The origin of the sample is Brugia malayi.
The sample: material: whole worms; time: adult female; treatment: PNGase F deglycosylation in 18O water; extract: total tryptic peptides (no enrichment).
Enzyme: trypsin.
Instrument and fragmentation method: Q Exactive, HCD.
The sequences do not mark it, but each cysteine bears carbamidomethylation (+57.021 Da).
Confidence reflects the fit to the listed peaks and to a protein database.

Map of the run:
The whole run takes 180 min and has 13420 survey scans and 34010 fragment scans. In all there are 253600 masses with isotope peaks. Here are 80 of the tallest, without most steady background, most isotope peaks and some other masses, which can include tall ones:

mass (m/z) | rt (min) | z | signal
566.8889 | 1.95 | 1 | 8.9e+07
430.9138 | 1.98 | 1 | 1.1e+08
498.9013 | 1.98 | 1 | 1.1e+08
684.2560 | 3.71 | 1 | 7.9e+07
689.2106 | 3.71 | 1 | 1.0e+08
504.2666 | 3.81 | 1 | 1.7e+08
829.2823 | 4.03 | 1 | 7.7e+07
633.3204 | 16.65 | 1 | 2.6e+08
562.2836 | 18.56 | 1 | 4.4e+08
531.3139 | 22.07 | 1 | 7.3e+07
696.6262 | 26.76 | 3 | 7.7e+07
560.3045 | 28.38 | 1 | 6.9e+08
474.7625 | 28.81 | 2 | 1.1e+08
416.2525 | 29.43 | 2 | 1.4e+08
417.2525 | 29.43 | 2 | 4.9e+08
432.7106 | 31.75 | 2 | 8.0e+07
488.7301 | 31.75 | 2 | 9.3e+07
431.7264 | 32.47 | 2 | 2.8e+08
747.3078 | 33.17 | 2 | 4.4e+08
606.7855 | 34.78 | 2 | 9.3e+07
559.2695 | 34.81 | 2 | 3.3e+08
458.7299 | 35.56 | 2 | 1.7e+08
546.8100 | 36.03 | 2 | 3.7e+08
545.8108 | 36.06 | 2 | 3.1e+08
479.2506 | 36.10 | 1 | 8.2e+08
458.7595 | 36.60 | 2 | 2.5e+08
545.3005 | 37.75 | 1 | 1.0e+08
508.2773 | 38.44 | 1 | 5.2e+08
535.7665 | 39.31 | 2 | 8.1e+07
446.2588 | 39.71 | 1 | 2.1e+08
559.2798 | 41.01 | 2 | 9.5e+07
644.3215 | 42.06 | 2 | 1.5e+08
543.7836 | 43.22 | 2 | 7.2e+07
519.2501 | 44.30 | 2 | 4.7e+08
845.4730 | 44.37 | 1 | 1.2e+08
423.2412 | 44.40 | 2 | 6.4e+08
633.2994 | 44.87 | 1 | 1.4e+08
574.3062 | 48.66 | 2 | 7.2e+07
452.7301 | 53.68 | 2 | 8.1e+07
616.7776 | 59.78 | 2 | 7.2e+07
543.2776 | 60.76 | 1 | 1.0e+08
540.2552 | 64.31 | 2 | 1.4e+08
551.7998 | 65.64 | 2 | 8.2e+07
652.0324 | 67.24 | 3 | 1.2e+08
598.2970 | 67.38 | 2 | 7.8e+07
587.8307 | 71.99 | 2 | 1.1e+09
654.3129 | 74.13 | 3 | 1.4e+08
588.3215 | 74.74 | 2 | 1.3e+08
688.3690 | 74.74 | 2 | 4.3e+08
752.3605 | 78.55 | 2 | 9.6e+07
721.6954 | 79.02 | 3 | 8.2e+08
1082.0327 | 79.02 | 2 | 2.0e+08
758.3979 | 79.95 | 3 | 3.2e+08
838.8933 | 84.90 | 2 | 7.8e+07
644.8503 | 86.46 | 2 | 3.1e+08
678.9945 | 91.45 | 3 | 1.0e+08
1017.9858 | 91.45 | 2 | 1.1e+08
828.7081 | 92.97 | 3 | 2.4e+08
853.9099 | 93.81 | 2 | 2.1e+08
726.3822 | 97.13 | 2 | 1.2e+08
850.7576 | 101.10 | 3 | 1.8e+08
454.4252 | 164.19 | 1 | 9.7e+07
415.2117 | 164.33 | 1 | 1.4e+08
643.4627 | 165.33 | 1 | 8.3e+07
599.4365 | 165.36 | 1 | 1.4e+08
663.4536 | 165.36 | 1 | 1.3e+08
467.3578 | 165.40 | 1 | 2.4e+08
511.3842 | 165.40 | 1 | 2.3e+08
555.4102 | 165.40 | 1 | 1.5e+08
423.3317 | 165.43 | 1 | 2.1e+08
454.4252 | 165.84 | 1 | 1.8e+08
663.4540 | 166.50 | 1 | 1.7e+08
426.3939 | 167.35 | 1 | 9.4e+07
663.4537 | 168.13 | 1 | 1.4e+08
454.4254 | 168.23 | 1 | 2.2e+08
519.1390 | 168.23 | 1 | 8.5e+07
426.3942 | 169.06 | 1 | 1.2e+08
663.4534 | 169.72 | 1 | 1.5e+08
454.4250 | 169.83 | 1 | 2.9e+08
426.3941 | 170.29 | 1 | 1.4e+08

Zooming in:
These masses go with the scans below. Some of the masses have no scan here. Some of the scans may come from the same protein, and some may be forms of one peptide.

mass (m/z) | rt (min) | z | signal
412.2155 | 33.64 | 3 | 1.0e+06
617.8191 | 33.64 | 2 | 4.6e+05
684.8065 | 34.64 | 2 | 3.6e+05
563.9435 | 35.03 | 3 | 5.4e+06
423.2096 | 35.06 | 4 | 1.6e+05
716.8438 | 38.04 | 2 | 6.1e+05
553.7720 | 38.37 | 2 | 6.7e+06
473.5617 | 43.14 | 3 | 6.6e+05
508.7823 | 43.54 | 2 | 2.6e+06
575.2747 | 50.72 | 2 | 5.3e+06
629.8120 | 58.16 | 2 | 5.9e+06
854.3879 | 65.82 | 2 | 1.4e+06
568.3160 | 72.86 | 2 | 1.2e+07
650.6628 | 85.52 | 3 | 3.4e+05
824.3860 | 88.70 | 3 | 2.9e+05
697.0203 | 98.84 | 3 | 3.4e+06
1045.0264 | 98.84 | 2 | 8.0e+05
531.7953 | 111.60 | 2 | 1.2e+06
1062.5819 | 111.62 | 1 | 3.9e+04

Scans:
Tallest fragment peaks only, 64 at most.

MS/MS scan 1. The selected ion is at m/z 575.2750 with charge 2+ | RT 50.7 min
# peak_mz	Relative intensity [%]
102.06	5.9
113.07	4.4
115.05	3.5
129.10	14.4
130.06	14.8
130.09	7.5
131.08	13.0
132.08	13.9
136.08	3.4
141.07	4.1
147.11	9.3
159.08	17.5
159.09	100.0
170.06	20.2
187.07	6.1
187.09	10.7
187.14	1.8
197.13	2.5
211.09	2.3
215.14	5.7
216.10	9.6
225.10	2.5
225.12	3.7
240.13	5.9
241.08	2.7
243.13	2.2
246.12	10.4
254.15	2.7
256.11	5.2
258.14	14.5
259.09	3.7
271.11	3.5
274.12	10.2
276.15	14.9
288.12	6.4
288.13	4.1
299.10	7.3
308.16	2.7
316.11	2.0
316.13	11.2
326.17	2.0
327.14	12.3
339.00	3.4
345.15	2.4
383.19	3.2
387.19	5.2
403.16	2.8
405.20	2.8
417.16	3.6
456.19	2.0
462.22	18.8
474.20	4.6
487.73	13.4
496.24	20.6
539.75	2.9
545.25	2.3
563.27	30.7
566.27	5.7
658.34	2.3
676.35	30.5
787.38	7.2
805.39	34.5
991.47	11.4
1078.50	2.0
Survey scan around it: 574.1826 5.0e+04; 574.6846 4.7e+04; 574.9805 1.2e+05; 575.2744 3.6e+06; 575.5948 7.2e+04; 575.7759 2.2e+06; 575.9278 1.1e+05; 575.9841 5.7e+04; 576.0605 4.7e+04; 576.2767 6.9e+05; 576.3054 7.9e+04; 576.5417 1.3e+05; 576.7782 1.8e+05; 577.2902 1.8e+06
Suggested sequence: ASWELTGEEK
How sure: secure
Peak annotations: {"159.09": "Imm-W", "805.39": "y_7", "563.27": "y_5", "676.35": "y_6", "496.24": "y_8++", "462.22": "y_4", "159.08": "b_2", "276.15": "y_2", "258.14": "y_2-H2O", "129.10": "y_1-H2O", "487.73": "y_8-NH3++", "131.08": "a_2", "327.14": "b_3-H2O", "991.47": "y_8", "316.13": "internal WE", "246.12": "internal SW-CO", "274.12": "internal SW", "147.11": "y_1", "130.09": "y_1-NH3", "787.38": "y_7-H2O", "288.12": "internal TGE", "187.07": "internal GE", "102.06": "Imm-E", "215.14": "internal LT", "566.27": "precursor-H2O++", "256.11": "internal SW-H2O", "387.19": "y_3-H2O", "474.20": "b_4", "288.13": "internal WE-CO", "141.07": "b_2-H2O", "225.12": "internal EL-H2O", "259.09": "internal EE", "417.16": "internal TGEE", "539.75": "y_9++", "403.16": "internal SWE", "405.20": "y_3", "241.08": "internal EE-H2O", "197.13": "internal LT-H2O", "345.15": "b_3", "658.34": "y_6-H2O", "545.25": "y_5-H2O", "243.13": "internal EL", "1078.50": "y_9", "316.11": "internal GEE", "456.19": "b_4-H2O", "187.14": "internal LT-CO"}

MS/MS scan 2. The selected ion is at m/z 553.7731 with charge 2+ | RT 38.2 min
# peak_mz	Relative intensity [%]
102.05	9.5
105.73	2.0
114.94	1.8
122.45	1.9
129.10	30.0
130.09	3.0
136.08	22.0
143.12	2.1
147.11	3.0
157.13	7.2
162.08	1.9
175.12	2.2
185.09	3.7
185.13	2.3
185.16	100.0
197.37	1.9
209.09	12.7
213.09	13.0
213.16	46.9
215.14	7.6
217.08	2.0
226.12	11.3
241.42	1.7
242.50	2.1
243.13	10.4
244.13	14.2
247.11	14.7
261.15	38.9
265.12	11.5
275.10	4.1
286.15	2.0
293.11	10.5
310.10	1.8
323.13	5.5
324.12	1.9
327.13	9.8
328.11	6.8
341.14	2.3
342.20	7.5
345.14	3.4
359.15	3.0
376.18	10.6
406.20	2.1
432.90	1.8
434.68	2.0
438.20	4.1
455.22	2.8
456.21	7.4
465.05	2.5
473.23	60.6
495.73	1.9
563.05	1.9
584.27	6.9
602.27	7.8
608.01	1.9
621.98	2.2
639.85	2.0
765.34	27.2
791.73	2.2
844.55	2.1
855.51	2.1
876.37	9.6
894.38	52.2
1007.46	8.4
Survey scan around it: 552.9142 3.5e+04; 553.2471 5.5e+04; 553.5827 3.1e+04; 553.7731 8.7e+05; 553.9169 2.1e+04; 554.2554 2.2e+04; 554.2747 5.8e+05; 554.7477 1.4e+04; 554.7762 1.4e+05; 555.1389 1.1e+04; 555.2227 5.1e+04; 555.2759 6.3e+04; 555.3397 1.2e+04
Suggested sequence: VLEYEPDNK
How sure: secure
Peak annotations: {"185.16": "a_2", "473.23": "y_4", "894.38": "y_7", "213.16": "b_2", "261.15": "y_2", "129.10": "y_1-H2O", "765.34": "y_6", "136.08": "Imm-Y", "244.13": "y_2-NH3", "213.09": "internal PD", "265.12": "internal EY-CO", "376.18": "y_3", "293.11": "internal EY", "243.13": "internal LE", "327.13": "internal PDN", "876.37": "y_7-H2O", "102.05": "Imm-E", "1007.46": "y_8", "602.27": "y_5", "215.14": "internal LE-CO", "342.20": "b_3", "456.21": "y_4-NH3", "584.27": "y_5-H2O", "275.10": "internal EY-H2O", "185.09": "internal PD-CO", "359.15": "y_3-NH3", "147.11": "y_1", "130.09": "y_1-NH3", "455.22": "y_4-H2O", "406.20": "internal LEY"}

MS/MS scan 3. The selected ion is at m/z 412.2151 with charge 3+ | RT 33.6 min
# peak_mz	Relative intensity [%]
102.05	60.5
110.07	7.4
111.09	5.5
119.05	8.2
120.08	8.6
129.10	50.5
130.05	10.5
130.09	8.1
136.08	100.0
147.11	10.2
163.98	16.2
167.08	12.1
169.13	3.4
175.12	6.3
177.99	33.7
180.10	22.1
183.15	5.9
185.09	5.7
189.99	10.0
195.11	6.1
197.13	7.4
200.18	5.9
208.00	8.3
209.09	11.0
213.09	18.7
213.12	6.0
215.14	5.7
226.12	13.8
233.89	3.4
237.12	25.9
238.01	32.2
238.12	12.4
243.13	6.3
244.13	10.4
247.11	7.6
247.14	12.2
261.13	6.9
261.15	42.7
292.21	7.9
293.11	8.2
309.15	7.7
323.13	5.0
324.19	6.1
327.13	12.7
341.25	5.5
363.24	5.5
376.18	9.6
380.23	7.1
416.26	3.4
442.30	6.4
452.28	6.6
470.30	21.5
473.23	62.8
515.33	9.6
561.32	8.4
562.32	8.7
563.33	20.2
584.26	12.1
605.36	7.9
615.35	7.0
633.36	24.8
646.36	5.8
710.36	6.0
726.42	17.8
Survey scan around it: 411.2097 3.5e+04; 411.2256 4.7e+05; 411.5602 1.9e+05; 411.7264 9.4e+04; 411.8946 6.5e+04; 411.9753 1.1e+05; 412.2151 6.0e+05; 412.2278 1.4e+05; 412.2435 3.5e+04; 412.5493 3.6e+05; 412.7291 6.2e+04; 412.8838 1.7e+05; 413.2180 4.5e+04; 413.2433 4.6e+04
Compared with scan 2, the neutral mass is about 128.09 Da heavier. The peaks in common include scan 2's y_1, y_2, y_3 and y_4. Shifted by that mass: that scan's b_2 to 341.25 (b_3 here), b_3 to 470.30 (b_4 here).
Suggested sequence: KVLEYEPDNK
How sure: secure
Peak annotations: {"136.08": "Imm-Y", "473.23": "y_4", "102.05": "Imm-E", "129.10": "y_1-H2O", "261.15": "y_2", "237.12": "y_4++", "633.36": "b_5", "470.30": "b_4", "327.13": "internal PDN", "584.26": "y_5-H2O", "244.13": "y_2-NH3", "147.11": "y_1", "376.18": "y_3", "130.09": "y_1-NH3", "605.36": "a_5", "615.35": "b_5-H2O", "452.28": "b_4-H2O", "442.30": "a_4", "200.18": "a_2", "341.25": "b_3"}

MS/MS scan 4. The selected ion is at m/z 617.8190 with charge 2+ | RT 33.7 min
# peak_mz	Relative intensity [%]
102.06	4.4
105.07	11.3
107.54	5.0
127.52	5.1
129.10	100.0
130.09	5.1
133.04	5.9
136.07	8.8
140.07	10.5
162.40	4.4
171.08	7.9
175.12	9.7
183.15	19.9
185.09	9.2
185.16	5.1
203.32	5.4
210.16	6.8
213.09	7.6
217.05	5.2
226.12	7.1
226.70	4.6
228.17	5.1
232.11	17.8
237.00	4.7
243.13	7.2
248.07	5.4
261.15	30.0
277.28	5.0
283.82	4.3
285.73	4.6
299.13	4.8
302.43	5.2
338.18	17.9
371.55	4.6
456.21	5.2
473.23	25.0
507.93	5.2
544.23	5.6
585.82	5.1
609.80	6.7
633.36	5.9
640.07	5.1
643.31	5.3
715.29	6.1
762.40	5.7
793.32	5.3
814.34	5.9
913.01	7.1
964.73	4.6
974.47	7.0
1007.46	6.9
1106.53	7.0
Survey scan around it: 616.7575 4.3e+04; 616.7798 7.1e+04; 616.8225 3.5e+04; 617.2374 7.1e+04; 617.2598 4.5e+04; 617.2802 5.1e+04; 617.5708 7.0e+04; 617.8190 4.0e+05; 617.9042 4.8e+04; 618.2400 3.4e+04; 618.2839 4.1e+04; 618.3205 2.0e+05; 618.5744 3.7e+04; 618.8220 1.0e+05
The same neutral mass as scan 3, in a different charge state and at about the same time. The peaks in common include that scan's b_5, y_2 and y_4.
Suggested sequence: KVLEYEPDNK
How sure: secure
Peak annotations: {"129.10": "y_1-H2O", "261.15": "y_2", "473.23": "y_4", "136.07": "Imm-Y", "1106.53": "y_9", "974.47": "b_8", "1007.46": "y_8", "210.16": "b_2-H2O", "633.36": "b_5", "762.40": "b_6", "456.21": "y_4-NH3", "130.09": "y_1-NH3", "228.17": "b_2", "102.06": "Imm-E"}

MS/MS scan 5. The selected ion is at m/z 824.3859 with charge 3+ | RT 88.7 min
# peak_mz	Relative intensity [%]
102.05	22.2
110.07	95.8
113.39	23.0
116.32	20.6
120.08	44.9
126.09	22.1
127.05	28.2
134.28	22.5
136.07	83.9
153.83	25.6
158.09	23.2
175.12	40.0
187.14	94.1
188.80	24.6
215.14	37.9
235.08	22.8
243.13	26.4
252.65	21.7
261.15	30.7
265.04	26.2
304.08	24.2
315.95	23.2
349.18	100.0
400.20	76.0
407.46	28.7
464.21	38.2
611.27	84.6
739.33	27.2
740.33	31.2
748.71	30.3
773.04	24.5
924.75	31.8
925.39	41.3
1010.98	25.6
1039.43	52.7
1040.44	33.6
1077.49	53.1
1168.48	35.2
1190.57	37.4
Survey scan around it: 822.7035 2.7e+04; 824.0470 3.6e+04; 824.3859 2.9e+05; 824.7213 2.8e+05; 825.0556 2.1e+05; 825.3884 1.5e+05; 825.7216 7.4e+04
Suggested sequence: GDSVYVHYVGILENGEQFDSSR
How sure: probable
Peak annotations: {"349.18": "y_3", "110.07": "Imm-H", "611.27": "y_5", "136.07": "Imm-Y", "400.20": "internal YVH", "1077.49": "b_10", "1039.43": "y_9", "120.08": "Imm-F", "925.39": "y_8", "175.12": "y_1", "464.21": "y_4", "215.14": "internal LE-CO", "1190.57": "b_11", "1168.48": "y_10", "740.33": "b_7-H2O", "739.33": "y_6", "243.13": "internal LE", "158.09": "y_1-NH3", "102.05": "Imm-E"}

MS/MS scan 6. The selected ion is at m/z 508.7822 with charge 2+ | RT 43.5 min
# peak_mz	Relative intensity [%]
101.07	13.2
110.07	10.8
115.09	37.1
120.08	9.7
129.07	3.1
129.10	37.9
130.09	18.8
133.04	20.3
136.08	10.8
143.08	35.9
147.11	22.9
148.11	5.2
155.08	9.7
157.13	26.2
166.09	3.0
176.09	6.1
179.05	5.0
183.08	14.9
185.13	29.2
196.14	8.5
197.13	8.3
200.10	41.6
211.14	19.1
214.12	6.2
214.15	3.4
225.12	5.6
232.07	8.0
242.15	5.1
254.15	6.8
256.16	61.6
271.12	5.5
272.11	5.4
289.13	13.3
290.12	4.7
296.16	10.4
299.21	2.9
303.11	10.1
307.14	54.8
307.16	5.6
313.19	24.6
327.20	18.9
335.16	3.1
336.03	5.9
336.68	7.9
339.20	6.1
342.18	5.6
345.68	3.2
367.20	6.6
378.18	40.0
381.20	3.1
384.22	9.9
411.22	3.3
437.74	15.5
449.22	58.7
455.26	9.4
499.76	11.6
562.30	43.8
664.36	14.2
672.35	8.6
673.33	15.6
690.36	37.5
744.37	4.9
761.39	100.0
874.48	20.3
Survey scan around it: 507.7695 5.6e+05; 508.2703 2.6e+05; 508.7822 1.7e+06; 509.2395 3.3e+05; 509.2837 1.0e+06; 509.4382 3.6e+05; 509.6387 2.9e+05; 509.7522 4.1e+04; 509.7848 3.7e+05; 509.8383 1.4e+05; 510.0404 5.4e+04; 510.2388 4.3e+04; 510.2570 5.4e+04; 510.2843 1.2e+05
Suggested sequence: AAIAQIAACK
How sure: secure
Peak annotations: {"761.39": "y_7", "256.16": "b_3", "449.22": "y_4", "307.14": "y_2", "562.30": "y_5", "200.10": "internal AQ", "378.18": "y_3", "129.10": "y_1-H2O", "690.36": "y_6", "115.09": "a_2", "143.08": "b_2", "185.13": "internal AI", "157.13": "internal AI-CO", "313.19": "internal IAQ", "147.11": "y_1", "874.48": "y_8", "133.04": "Imm-C(cam)", "327.20": "b_4", "130.09": "y_1-NH3", "673.33": "y_6-NH3", "437.74": "y_8++", "289.13": "y_2-H2O", "101.07": "Imm-Q", "303.11": "internal AAC", "384.22": "internal AIAQ", "455.26": "b_5", "232.07": "internal AC", "242.15": "internal QI", "744.37": "y_7-NH3", "290.12": "y_2-NH3", "214.15": "internal QI-CO", "345.68": "y_6++", "381.20": "y_7++", "299.21": "a_4"}

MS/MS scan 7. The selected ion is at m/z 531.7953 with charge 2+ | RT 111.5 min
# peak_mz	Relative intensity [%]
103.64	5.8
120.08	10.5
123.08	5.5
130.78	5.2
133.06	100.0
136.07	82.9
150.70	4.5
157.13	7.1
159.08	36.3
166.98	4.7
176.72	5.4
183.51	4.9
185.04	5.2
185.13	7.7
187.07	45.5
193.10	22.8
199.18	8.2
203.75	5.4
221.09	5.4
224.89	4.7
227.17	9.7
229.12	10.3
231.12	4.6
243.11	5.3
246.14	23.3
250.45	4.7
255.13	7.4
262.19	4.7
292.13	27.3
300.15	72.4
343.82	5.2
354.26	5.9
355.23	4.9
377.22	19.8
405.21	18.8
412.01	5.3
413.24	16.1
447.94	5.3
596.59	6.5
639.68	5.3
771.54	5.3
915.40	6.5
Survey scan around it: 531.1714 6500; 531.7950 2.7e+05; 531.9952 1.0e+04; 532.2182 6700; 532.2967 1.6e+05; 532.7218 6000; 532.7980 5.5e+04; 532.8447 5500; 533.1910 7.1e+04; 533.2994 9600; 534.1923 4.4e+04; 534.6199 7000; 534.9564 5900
Suggested sequence: DALLLAGYLN
How sure: secure
Peak annotations: {"133.06": "y_1", "136.07": "Imm-Y", "300.15": "b_3", "187.07": "b_2", "159.08": "a_2", "292.13": "internal AGY", "246.14": "y_2", "193.10": "internal GY-CO", "405.21": "internal LAGY", "413.24": "b_4", "229.12": "y_2-NH3", "227.17": "internal LL", "199.18": "internal LL-CO", "185.13": "internal AL", "157.13": "internal AL-CO", "221.09": "internal GY", "355.23": "internal LLAG"}

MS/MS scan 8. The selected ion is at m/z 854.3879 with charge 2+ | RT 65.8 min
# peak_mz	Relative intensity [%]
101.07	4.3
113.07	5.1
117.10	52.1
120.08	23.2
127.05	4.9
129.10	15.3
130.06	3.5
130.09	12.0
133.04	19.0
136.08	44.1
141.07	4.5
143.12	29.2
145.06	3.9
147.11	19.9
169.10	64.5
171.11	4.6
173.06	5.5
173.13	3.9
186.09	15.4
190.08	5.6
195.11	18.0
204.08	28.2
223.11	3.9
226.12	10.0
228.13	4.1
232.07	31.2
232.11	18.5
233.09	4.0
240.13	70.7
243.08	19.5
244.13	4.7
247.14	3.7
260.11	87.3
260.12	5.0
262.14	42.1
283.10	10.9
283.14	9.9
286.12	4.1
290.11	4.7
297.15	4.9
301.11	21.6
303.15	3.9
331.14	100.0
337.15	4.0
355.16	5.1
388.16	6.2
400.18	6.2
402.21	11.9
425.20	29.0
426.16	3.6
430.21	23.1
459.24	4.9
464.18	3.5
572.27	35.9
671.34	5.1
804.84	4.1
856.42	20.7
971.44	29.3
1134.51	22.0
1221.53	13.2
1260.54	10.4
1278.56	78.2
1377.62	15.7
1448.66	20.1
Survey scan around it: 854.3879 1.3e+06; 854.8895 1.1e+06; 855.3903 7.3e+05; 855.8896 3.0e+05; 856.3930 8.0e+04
Suggested sequence: VCAVGSYN(+0.98)GQVFYDK
How sure: secure
Peak annotations: {"331.14": "b_3", "260.11": "b_2", "1278.56": "y_11", "136.08": "Imm-Y", "262.14": "y_2", "572.27": "y_4", "232.07": "internal CA", "971.44": "y_8", "143.12": "internal AV-CO", "425.20": "y_3", "204.08": "internal CA-CO", "120.08": "Imm-F", "430.21": "b_4", "1134.51": "y_9", "301.11": "internal N(+0.98)GQ", "856.42": "y_7", "1448.66": "y_13", "147.11": "y_1", "133.04": "Imm-C(cam)", "232.11": "a_2", "1377.62": "y_12", "186.09": "internal GQ", "129.10": "y_1-H2O", "1221.53": "y_10", "130.09": "y_1-NH3", "402.21": "a_4", "1260.54": "y_11-H2O", "388.16": "internal CAVG", "400.18": "internal N(+0.98)GQV", "173.06": "internal N(+0.98)G", "671.34": "y_5", "127.05": "internal GS-H2O", "244.13": "y_2-H2O", "171.11": "internal AV", "101.07": "Imm-Q", "228.13": "internal QV", "804.84": "y_14++", "145.06": "internal GS", "303.15": "a_3", "247.14": "internal VF", "426.16": "internal FYD", "464.18": "internal YN(+0.98)GQ"}

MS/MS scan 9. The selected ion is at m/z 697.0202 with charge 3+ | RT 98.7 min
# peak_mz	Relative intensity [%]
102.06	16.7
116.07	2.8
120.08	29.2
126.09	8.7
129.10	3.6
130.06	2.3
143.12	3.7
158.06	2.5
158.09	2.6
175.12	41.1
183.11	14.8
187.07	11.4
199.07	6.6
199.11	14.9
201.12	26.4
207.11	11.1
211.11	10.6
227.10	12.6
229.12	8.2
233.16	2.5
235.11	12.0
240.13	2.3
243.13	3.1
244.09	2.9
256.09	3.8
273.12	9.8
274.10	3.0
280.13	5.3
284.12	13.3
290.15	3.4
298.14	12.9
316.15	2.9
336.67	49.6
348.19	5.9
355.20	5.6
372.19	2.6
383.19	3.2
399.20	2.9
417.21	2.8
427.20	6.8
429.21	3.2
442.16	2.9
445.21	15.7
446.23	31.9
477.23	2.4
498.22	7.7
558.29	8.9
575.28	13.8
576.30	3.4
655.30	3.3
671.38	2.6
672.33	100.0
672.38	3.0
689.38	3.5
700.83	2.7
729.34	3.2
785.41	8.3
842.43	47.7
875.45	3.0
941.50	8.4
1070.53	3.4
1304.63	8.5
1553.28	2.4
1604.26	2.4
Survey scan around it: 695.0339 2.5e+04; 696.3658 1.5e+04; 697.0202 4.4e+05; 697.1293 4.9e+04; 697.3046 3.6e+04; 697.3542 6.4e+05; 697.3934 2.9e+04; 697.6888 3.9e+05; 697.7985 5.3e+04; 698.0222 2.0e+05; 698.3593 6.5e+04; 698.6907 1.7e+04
Suggested sequence: EVSFILGEGSEVGLPEGVDR
How sure: secure
Peak annotations: {"672.33": "y_6", "336.67": "y_6++", "842.43": "y_8", "175.12": "y_1", "446.23": "y_4", "120.08": "Imm-F", "201.12": "a_2", "102.06": "a_1", "445.21": "b_4-H2O", "199.11": "internal PE-CO", "575.28": "y_5", "284.12": "internal PEG", "298.14": "b_3-H2O", "227.10": "internal PE", "235.11": "internal SF", "187.07": "internal GE", "207.11": "internal SF-CO", "211.11": "b_2-H2O", "273.12": "y_2-NH3", "558.29": "b_5-H2O", "1304.63": "b_13", "941.50": "y_9", "785.41": "y_7", "229.12": "b_2", "498.22": "internal PEGVD", "348.19": "internal SFI", "256.09": "internal EGS-H2O", "689.38": "b_6", "290.15": "y_2", "576.30": "b_5", "655.30": "y_6-NH3", "383.19": "internal PEGV", "429.21": "y_4-NH3", "274.10": "internal EGS", "875.45": "b_8", "244.09": "internal GEG", "316.15": "b_3", "700.83": "y_14++", "158.09": "y_1-NH3", "372.19": "y_3-NH3", "671.38": "b_6-H2O"}

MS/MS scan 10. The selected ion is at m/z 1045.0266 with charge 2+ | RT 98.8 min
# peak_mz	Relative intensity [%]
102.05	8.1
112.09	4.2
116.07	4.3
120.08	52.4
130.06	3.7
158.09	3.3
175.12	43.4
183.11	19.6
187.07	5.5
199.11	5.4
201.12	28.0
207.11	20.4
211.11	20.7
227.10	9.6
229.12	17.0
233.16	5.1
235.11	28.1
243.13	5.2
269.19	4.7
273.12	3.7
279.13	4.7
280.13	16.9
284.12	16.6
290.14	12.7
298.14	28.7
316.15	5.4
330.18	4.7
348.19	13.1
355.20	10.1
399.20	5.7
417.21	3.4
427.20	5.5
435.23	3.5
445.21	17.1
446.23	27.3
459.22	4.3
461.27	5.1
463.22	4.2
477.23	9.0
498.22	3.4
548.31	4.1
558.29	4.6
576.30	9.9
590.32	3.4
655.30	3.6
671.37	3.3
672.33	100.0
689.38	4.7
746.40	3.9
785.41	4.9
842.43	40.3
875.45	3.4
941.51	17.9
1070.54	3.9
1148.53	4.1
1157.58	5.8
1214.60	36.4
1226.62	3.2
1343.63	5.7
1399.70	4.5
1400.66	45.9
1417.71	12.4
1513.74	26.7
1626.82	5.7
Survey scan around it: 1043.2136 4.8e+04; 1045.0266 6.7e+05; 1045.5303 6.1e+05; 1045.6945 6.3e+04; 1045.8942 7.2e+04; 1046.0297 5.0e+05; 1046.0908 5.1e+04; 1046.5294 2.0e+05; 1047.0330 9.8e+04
The same neutral mass as scan 9, in a different charge state and at about the same time. Shared peaks include scan 9's b_8, y_1, y_2, y_4, y_6, y_7, y_8 and y_9.
Suggested sequence: EVSFILGEGSEVGLPEGVDR
How sure: secure
Peak annotations: {"672.33": "y_6", "120.08": "Imm-F", "1400.66": "y_14", "175.12": "y_1", "842.43": "y_8", "1214.60": "y_12", "298.14": "b_3-H2O", "235.11": "internal SF", "201.12": "a_2", "446.23": "y_4", "1513.74": "y_15", "211.11": "b_2-H2O", "207.11": "internal SF-CO", "941.51": "y_9", "445.21": "b_4-H2O", "229.12": "b_2", "284.12": "internal PEG", "348.19": "internal SFI", "290.14": "y_2", "1417.71": "b_14", "576.30": "b_5", "227.10": "internal PE", "102.05": "a_1", "1157.58": "y_11", "1626.82": "y_16", "1343.63": "y_13", "187.07": "internal GE", "199.11": "internal PE-CO", "316.15": "b_3", "461.27": "internal SFIL", "785.41": "y_7", "689.38": "b_6", "330.18": "internal SFI-H2O", "558.29": "b_5-H2O", "1399.70": "b_14-H2O", "112.09": "Imm-R-NH3", "463.22": "b_4", "548.31": "a_5", "746.40": "b_7", "1070.54": "y_10", "273.12": "y_2-NH3", "655.30": "y_6-NH3", "435.23": "a_4", "875.45": "b_8", "498.22": "internal PEGVD", "671.37": "b_6-H2O", "158.09": "y_1-NH3"}

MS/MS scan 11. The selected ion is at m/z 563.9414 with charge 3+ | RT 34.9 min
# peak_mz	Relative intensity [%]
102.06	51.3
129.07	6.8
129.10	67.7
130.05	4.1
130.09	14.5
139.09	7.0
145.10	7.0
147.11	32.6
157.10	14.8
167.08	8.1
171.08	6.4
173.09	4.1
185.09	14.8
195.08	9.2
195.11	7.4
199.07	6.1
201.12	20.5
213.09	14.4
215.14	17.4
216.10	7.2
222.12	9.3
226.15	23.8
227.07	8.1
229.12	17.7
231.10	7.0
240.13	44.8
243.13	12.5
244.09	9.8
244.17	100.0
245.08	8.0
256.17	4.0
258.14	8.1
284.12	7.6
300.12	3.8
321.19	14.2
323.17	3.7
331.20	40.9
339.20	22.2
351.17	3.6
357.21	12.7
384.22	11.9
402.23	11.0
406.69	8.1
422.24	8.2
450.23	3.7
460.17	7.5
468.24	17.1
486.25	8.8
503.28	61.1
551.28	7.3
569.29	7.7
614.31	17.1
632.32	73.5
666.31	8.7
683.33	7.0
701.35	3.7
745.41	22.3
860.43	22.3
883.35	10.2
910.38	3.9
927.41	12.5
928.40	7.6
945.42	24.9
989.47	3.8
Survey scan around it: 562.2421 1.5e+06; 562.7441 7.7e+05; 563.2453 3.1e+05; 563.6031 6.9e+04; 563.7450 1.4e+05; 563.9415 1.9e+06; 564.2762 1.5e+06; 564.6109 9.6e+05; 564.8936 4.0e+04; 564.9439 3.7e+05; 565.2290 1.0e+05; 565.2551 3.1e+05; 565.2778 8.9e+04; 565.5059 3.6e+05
Suggested sequence: EKVETNEDLETASPK
How sure: secure
Peak annotations: {"244.17": "y_2", "632.32": "y_6", "129.10": "y_1-H2O", "503.28": "y_5", "102.06": "a_1", "240.13": "b_2-H2O", "331.20": "y_3", "147.11": "y_1", "945.42": "b_8", "226.15": "y_2-H2O", "745.41": "y_7", "860.43": "y_8", "339.20": "b_3-H2O", "201.12": "internal VE-CO", "229.12": "internal VE", "215.14": "internal LE-CO", "614.31": "y_6-H2O", "468.24": "b_4-H2O", "157.10": "y_3-H2O++", "185.09": "internal SP", "130.09": "y_1-NH3", "213.09": "internal ET-H2O", "357.21": "b_3", "243.13": "internal LE", "927.41": "b_8-H2O", "384.22": "y_4-H2O", "402.23": "y_4", "244.09": "internal NE", "486.25": "b_4", "406.69": "b_7-H2O++", "227.07": "internal ED-H2O", "258.14": "b_2", "167.08": "internal SP-H2O", "245.08": "internal ED", "569.29": "b_5-H2O", "928.40": "b_8-NH3", "460.17": "internal TNED", "216.10": "internal TN", "231.10": "internal ET", "145.10": "internal TA-CO", "683.33": "b_6-H2O", "173.09": "internal TA", "989.47": "y_9", "701.35": "b_6"}

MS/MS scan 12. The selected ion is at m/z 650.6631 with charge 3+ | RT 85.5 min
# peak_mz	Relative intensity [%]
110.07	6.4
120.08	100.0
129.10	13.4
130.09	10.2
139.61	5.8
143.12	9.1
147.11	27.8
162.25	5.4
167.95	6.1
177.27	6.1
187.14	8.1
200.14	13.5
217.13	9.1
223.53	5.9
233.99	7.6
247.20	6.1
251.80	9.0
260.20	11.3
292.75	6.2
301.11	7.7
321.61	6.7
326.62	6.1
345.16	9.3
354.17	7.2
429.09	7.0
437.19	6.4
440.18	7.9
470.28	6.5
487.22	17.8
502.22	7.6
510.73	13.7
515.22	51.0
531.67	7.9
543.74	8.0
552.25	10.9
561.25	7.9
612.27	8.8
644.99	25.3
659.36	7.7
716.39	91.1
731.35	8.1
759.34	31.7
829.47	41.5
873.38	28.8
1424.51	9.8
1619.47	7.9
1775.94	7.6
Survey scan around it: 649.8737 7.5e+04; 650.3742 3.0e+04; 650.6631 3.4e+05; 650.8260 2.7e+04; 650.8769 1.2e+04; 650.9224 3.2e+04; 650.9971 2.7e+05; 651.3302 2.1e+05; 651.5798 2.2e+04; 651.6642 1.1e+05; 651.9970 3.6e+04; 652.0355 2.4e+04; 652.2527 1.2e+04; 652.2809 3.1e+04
Suggested sequence: DRNEPFNFTLGN(+0.98)GQVIK
How sure: probable
Peak annotations: {"120.08": "Imm-F", "716.39": "y_7", "515.22": "b_4", "829.47": "y_8", "759.34": "b_6", "873.38": "b_7", "147.11": "y_1", "644.99": "precursor-NH3+++", "487.22": "a_4", "510.73": "b_8++", "129.10": "y_1-H2O", "260.20": "y_2", "552.25": "b_9-H2O++", "130.09": "y_1-NH3", "612.27": "b_5", "561.25": "b_9++", "301.11": "internal N(+0.98)GQ", "659.36": "y_6", "502.22": "b_8-NH3++", "437.19": "b_7++"}

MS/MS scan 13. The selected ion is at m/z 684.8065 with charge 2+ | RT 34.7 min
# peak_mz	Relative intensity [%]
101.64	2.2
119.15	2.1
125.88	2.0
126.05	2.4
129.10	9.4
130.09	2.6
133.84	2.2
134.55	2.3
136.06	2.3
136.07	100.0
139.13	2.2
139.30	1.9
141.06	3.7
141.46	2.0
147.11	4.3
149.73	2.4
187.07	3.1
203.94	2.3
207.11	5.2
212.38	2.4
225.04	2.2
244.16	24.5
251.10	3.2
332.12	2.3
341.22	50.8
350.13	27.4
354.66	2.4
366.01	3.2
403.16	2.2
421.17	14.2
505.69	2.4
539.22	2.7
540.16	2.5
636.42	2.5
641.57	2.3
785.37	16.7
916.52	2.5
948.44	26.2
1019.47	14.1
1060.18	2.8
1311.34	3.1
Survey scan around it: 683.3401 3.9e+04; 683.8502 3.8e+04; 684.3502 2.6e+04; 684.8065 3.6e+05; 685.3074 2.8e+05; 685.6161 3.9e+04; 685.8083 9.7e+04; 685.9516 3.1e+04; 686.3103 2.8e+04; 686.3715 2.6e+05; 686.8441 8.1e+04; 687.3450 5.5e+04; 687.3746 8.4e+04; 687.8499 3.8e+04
Suggested sequence: ADYAYGENGSPPK
How sure: secure
Peak annotations: {"136.07": "Imm-Y", "341.22": "y_3", "350.13": "b_3", "948.44": "y_9", "244.16": "y_2", "785.37": "y_8", "421.17": "b_4", "1019.47": "y_10", "129.10": "y_1-H2O", "147.11": "y_1", "187.07": "b_2", "130.09": "y_1-NH3", "332.12": "b_3-H2O", "403.16": "b_4-H2O"}

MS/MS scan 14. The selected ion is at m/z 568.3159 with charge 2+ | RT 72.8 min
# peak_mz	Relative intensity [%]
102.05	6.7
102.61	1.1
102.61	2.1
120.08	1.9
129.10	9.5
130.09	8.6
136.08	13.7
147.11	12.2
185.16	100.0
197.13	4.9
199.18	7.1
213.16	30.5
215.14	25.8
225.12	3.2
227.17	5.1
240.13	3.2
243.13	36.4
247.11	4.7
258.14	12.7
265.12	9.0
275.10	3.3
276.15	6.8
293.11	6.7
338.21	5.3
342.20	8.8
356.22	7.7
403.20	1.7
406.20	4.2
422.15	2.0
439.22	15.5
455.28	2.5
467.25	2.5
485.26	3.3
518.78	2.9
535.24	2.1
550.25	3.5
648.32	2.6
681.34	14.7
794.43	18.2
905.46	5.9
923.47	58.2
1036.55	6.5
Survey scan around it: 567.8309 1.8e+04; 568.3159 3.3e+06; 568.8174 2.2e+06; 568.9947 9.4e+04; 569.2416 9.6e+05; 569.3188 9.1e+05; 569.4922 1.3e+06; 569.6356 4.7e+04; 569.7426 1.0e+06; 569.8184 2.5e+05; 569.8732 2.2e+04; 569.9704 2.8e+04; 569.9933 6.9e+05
Suggested sequence: VIELLEYEK
How sure: secure
Peak annotations: {"185.16": "a_2", "923.47": "y_7", "243.13": "internal IE", "213.16": "b_2", "215.14": "internal IE-CO", "794.43": "y_6", "439.22": "y_3", "681.34": "y_5", "136.08": "Imm-Y", "258.14": "y_2-H2O", "147.11": "y_1", "129.10": "y_1-H2O", "265.12": "internal EY-CO", "342.20": "b_3", "130.09": "y_1-NH3", "356.22": "internal IEL", "199.18": "internal LL-CO", "276.15": "y_2", "293.11": "internal EY", "102.05": "Imm-E", "1036.55": "y_8", "905.46": "y_7-H2O", "338.21": "internal IEL-H2O", "227.17": "internal LL", "406.20": "internal LEY", "550.25": "y_4-H2O", "275.10": "internal EY-H2O", "485.26": "internal ELLE", "225.12": "internal IE-H2O", "518.78": "y_8++", "455.28": "b_4", "535.24": "internal LEYE", "422.15": "internal EYE"}

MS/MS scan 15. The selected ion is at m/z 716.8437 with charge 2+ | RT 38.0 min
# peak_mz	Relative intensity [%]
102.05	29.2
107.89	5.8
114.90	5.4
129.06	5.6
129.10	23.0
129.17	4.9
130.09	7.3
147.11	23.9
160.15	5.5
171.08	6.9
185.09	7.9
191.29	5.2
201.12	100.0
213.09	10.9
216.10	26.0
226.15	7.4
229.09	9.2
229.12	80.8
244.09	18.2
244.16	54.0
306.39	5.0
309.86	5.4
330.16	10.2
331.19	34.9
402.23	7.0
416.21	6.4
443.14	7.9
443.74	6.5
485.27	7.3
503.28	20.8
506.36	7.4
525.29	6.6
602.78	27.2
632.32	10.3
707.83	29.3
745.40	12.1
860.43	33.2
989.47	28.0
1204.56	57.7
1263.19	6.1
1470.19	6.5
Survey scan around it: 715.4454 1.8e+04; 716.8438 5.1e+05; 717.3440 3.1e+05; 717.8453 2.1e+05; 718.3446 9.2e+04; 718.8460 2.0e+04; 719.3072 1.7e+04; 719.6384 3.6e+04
Relative to scan 11, this peptide measures about 257.13 Da lighter. Shared peaks include that scan's y_2, y_3, y_4, y_5, y_6, y_7, y_8 and y_9. Moved by the same mass: scan 11's b_4 to 229.12 (b_2 here).
Suggested sequence: VETNEDLETASPK
How sure: secure
Peak annotations: {"201.12": "a_2", "229.12": "b_2", "1204.56": "y_11", "244.16": "y_2", "331.19": "y_3", "860.43": "y_8", "707.83": "precursor-H2O++", "102.05": "Imm-E", "989.47": "y_9", "602.78": "y_11++", "216.10": "internal TN", "147.11": "y_1", "129.10": "y_1-H2O", "503.28": "y_5", "244.09": "internal NE", "745.40": "y_7", "632.32": "y_6", "330.16": "b_3", "185.09": "internal SP", "226.15": "y_2-H2O", "130.09": "y_1-NH3", "485.27": "y_5-H2O", "402.23": "y_4"}

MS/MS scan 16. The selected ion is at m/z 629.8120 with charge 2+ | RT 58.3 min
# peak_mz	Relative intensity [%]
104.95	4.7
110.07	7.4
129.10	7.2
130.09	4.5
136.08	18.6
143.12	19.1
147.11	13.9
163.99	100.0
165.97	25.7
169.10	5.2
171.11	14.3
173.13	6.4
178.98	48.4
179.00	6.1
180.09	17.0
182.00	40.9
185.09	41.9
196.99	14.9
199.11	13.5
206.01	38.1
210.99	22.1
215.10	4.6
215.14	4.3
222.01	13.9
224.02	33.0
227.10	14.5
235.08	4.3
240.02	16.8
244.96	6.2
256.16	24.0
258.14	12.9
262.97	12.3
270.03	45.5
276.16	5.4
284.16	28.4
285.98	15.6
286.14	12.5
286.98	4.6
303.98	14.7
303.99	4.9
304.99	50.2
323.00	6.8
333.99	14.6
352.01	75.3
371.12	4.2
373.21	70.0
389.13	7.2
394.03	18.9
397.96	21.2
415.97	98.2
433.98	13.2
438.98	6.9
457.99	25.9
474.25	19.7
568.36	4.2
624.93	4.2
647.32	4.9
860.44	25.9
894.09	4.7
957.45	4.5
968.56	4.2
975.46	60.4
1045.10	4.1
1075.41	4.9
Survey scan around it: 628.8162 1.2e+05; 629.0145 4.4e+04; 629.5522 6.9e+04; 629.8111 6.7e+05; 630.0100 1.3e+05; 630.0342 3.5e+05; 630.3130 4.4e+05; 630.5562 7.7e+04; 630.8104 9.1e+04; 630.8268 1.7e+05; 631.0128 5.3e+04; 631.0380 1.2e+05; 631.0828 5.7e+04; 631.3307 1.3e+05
Suggested sequence: (+42.01)-AAVDGTDITPEK
How sure: secure
Peak annotations: {"373.21": "y_3", "975.46": "y_9", "185.09": "b_2", "284.16": "b_3", "860.44": "y_8", "256.16": "a_3", "474.25": "y_4", "147.11": "y_1", "258.14": "y_2-H2O", "286.14": "internal AVD", "389.13": "internal DGTD", "129.10": "y_1-H2O", "276.16": "y_2", "130.09": "y_1-NH3", "957.45": "y_9-H2O"}

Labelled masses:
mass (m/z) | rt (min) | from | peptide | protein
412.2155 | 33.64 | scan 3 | KVLEYEPDNK | Bma-fkb-6
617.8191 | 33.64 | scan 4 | KVLEYEPDNK | Bma-fkb-6
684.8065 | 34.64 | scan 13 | ADYAYGENGSPPK | Bma-fkb-6
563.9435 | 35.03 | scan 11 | EKVETNEDLETASPK | Bma-fkb-6
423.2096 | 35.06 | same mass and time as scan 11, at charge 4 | EKVETNEDLETASPK | Bma-fkb-6
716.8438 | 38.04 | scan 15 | VETNEDLETASPK | Bma-fkb-6
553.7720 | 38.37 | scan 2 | VLEYEPDNK | Bma-fkb-6
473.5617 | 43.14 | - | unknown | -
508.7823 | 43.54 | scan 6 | AAIAQIAACK | Bma-fkb-6
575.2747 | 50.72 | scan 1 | ASWELTGEEK | Bma-fkb-6
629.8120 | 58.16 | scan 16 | (+42.01)-AAVDGTDITPEK | Bma-fkb-6
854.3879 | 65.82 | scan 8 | VCAVGSYN(+0.98)GQVFYDK | Bma-fkb-6
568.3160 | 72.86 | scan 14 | VIELLEYEK | Bma-fkb-6
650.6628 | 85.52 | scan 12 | DRNEPFNFTLGN(+0.98)GQVIK | Bma-fkb-6
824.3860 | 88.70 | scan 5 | GDSVYVHYVGILENGEQFDSSR | Bma-fkb-6
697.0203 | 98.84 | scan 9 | EVSFILGEGSEVGLPEGVDR | Bma-fkb-6
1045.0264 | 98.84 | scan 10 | EVSFILGEGSEVGLPEGVDR | Bma-fkb-6
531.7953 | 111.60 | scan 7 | DALLLAGYLN | Bma-fkb-6
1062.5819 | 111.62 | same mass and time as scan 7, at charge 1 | DALLLAGYLN | Bma-fkb-6

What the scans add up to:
- Scans 1, 2, 3, 4, 5, 6, 7, 8, 9, 10, 11, 12, 13, 14, 15 and 16: 14 peptides of peptidylprolyl isomerase (Bma-fkb-6, A0A1U7F428). These scans cover residues 2-13, 34-72, 93-105, 156-190, 242-251, 281-289, 300-309, 363-382 and 407-421 of its 426 residues.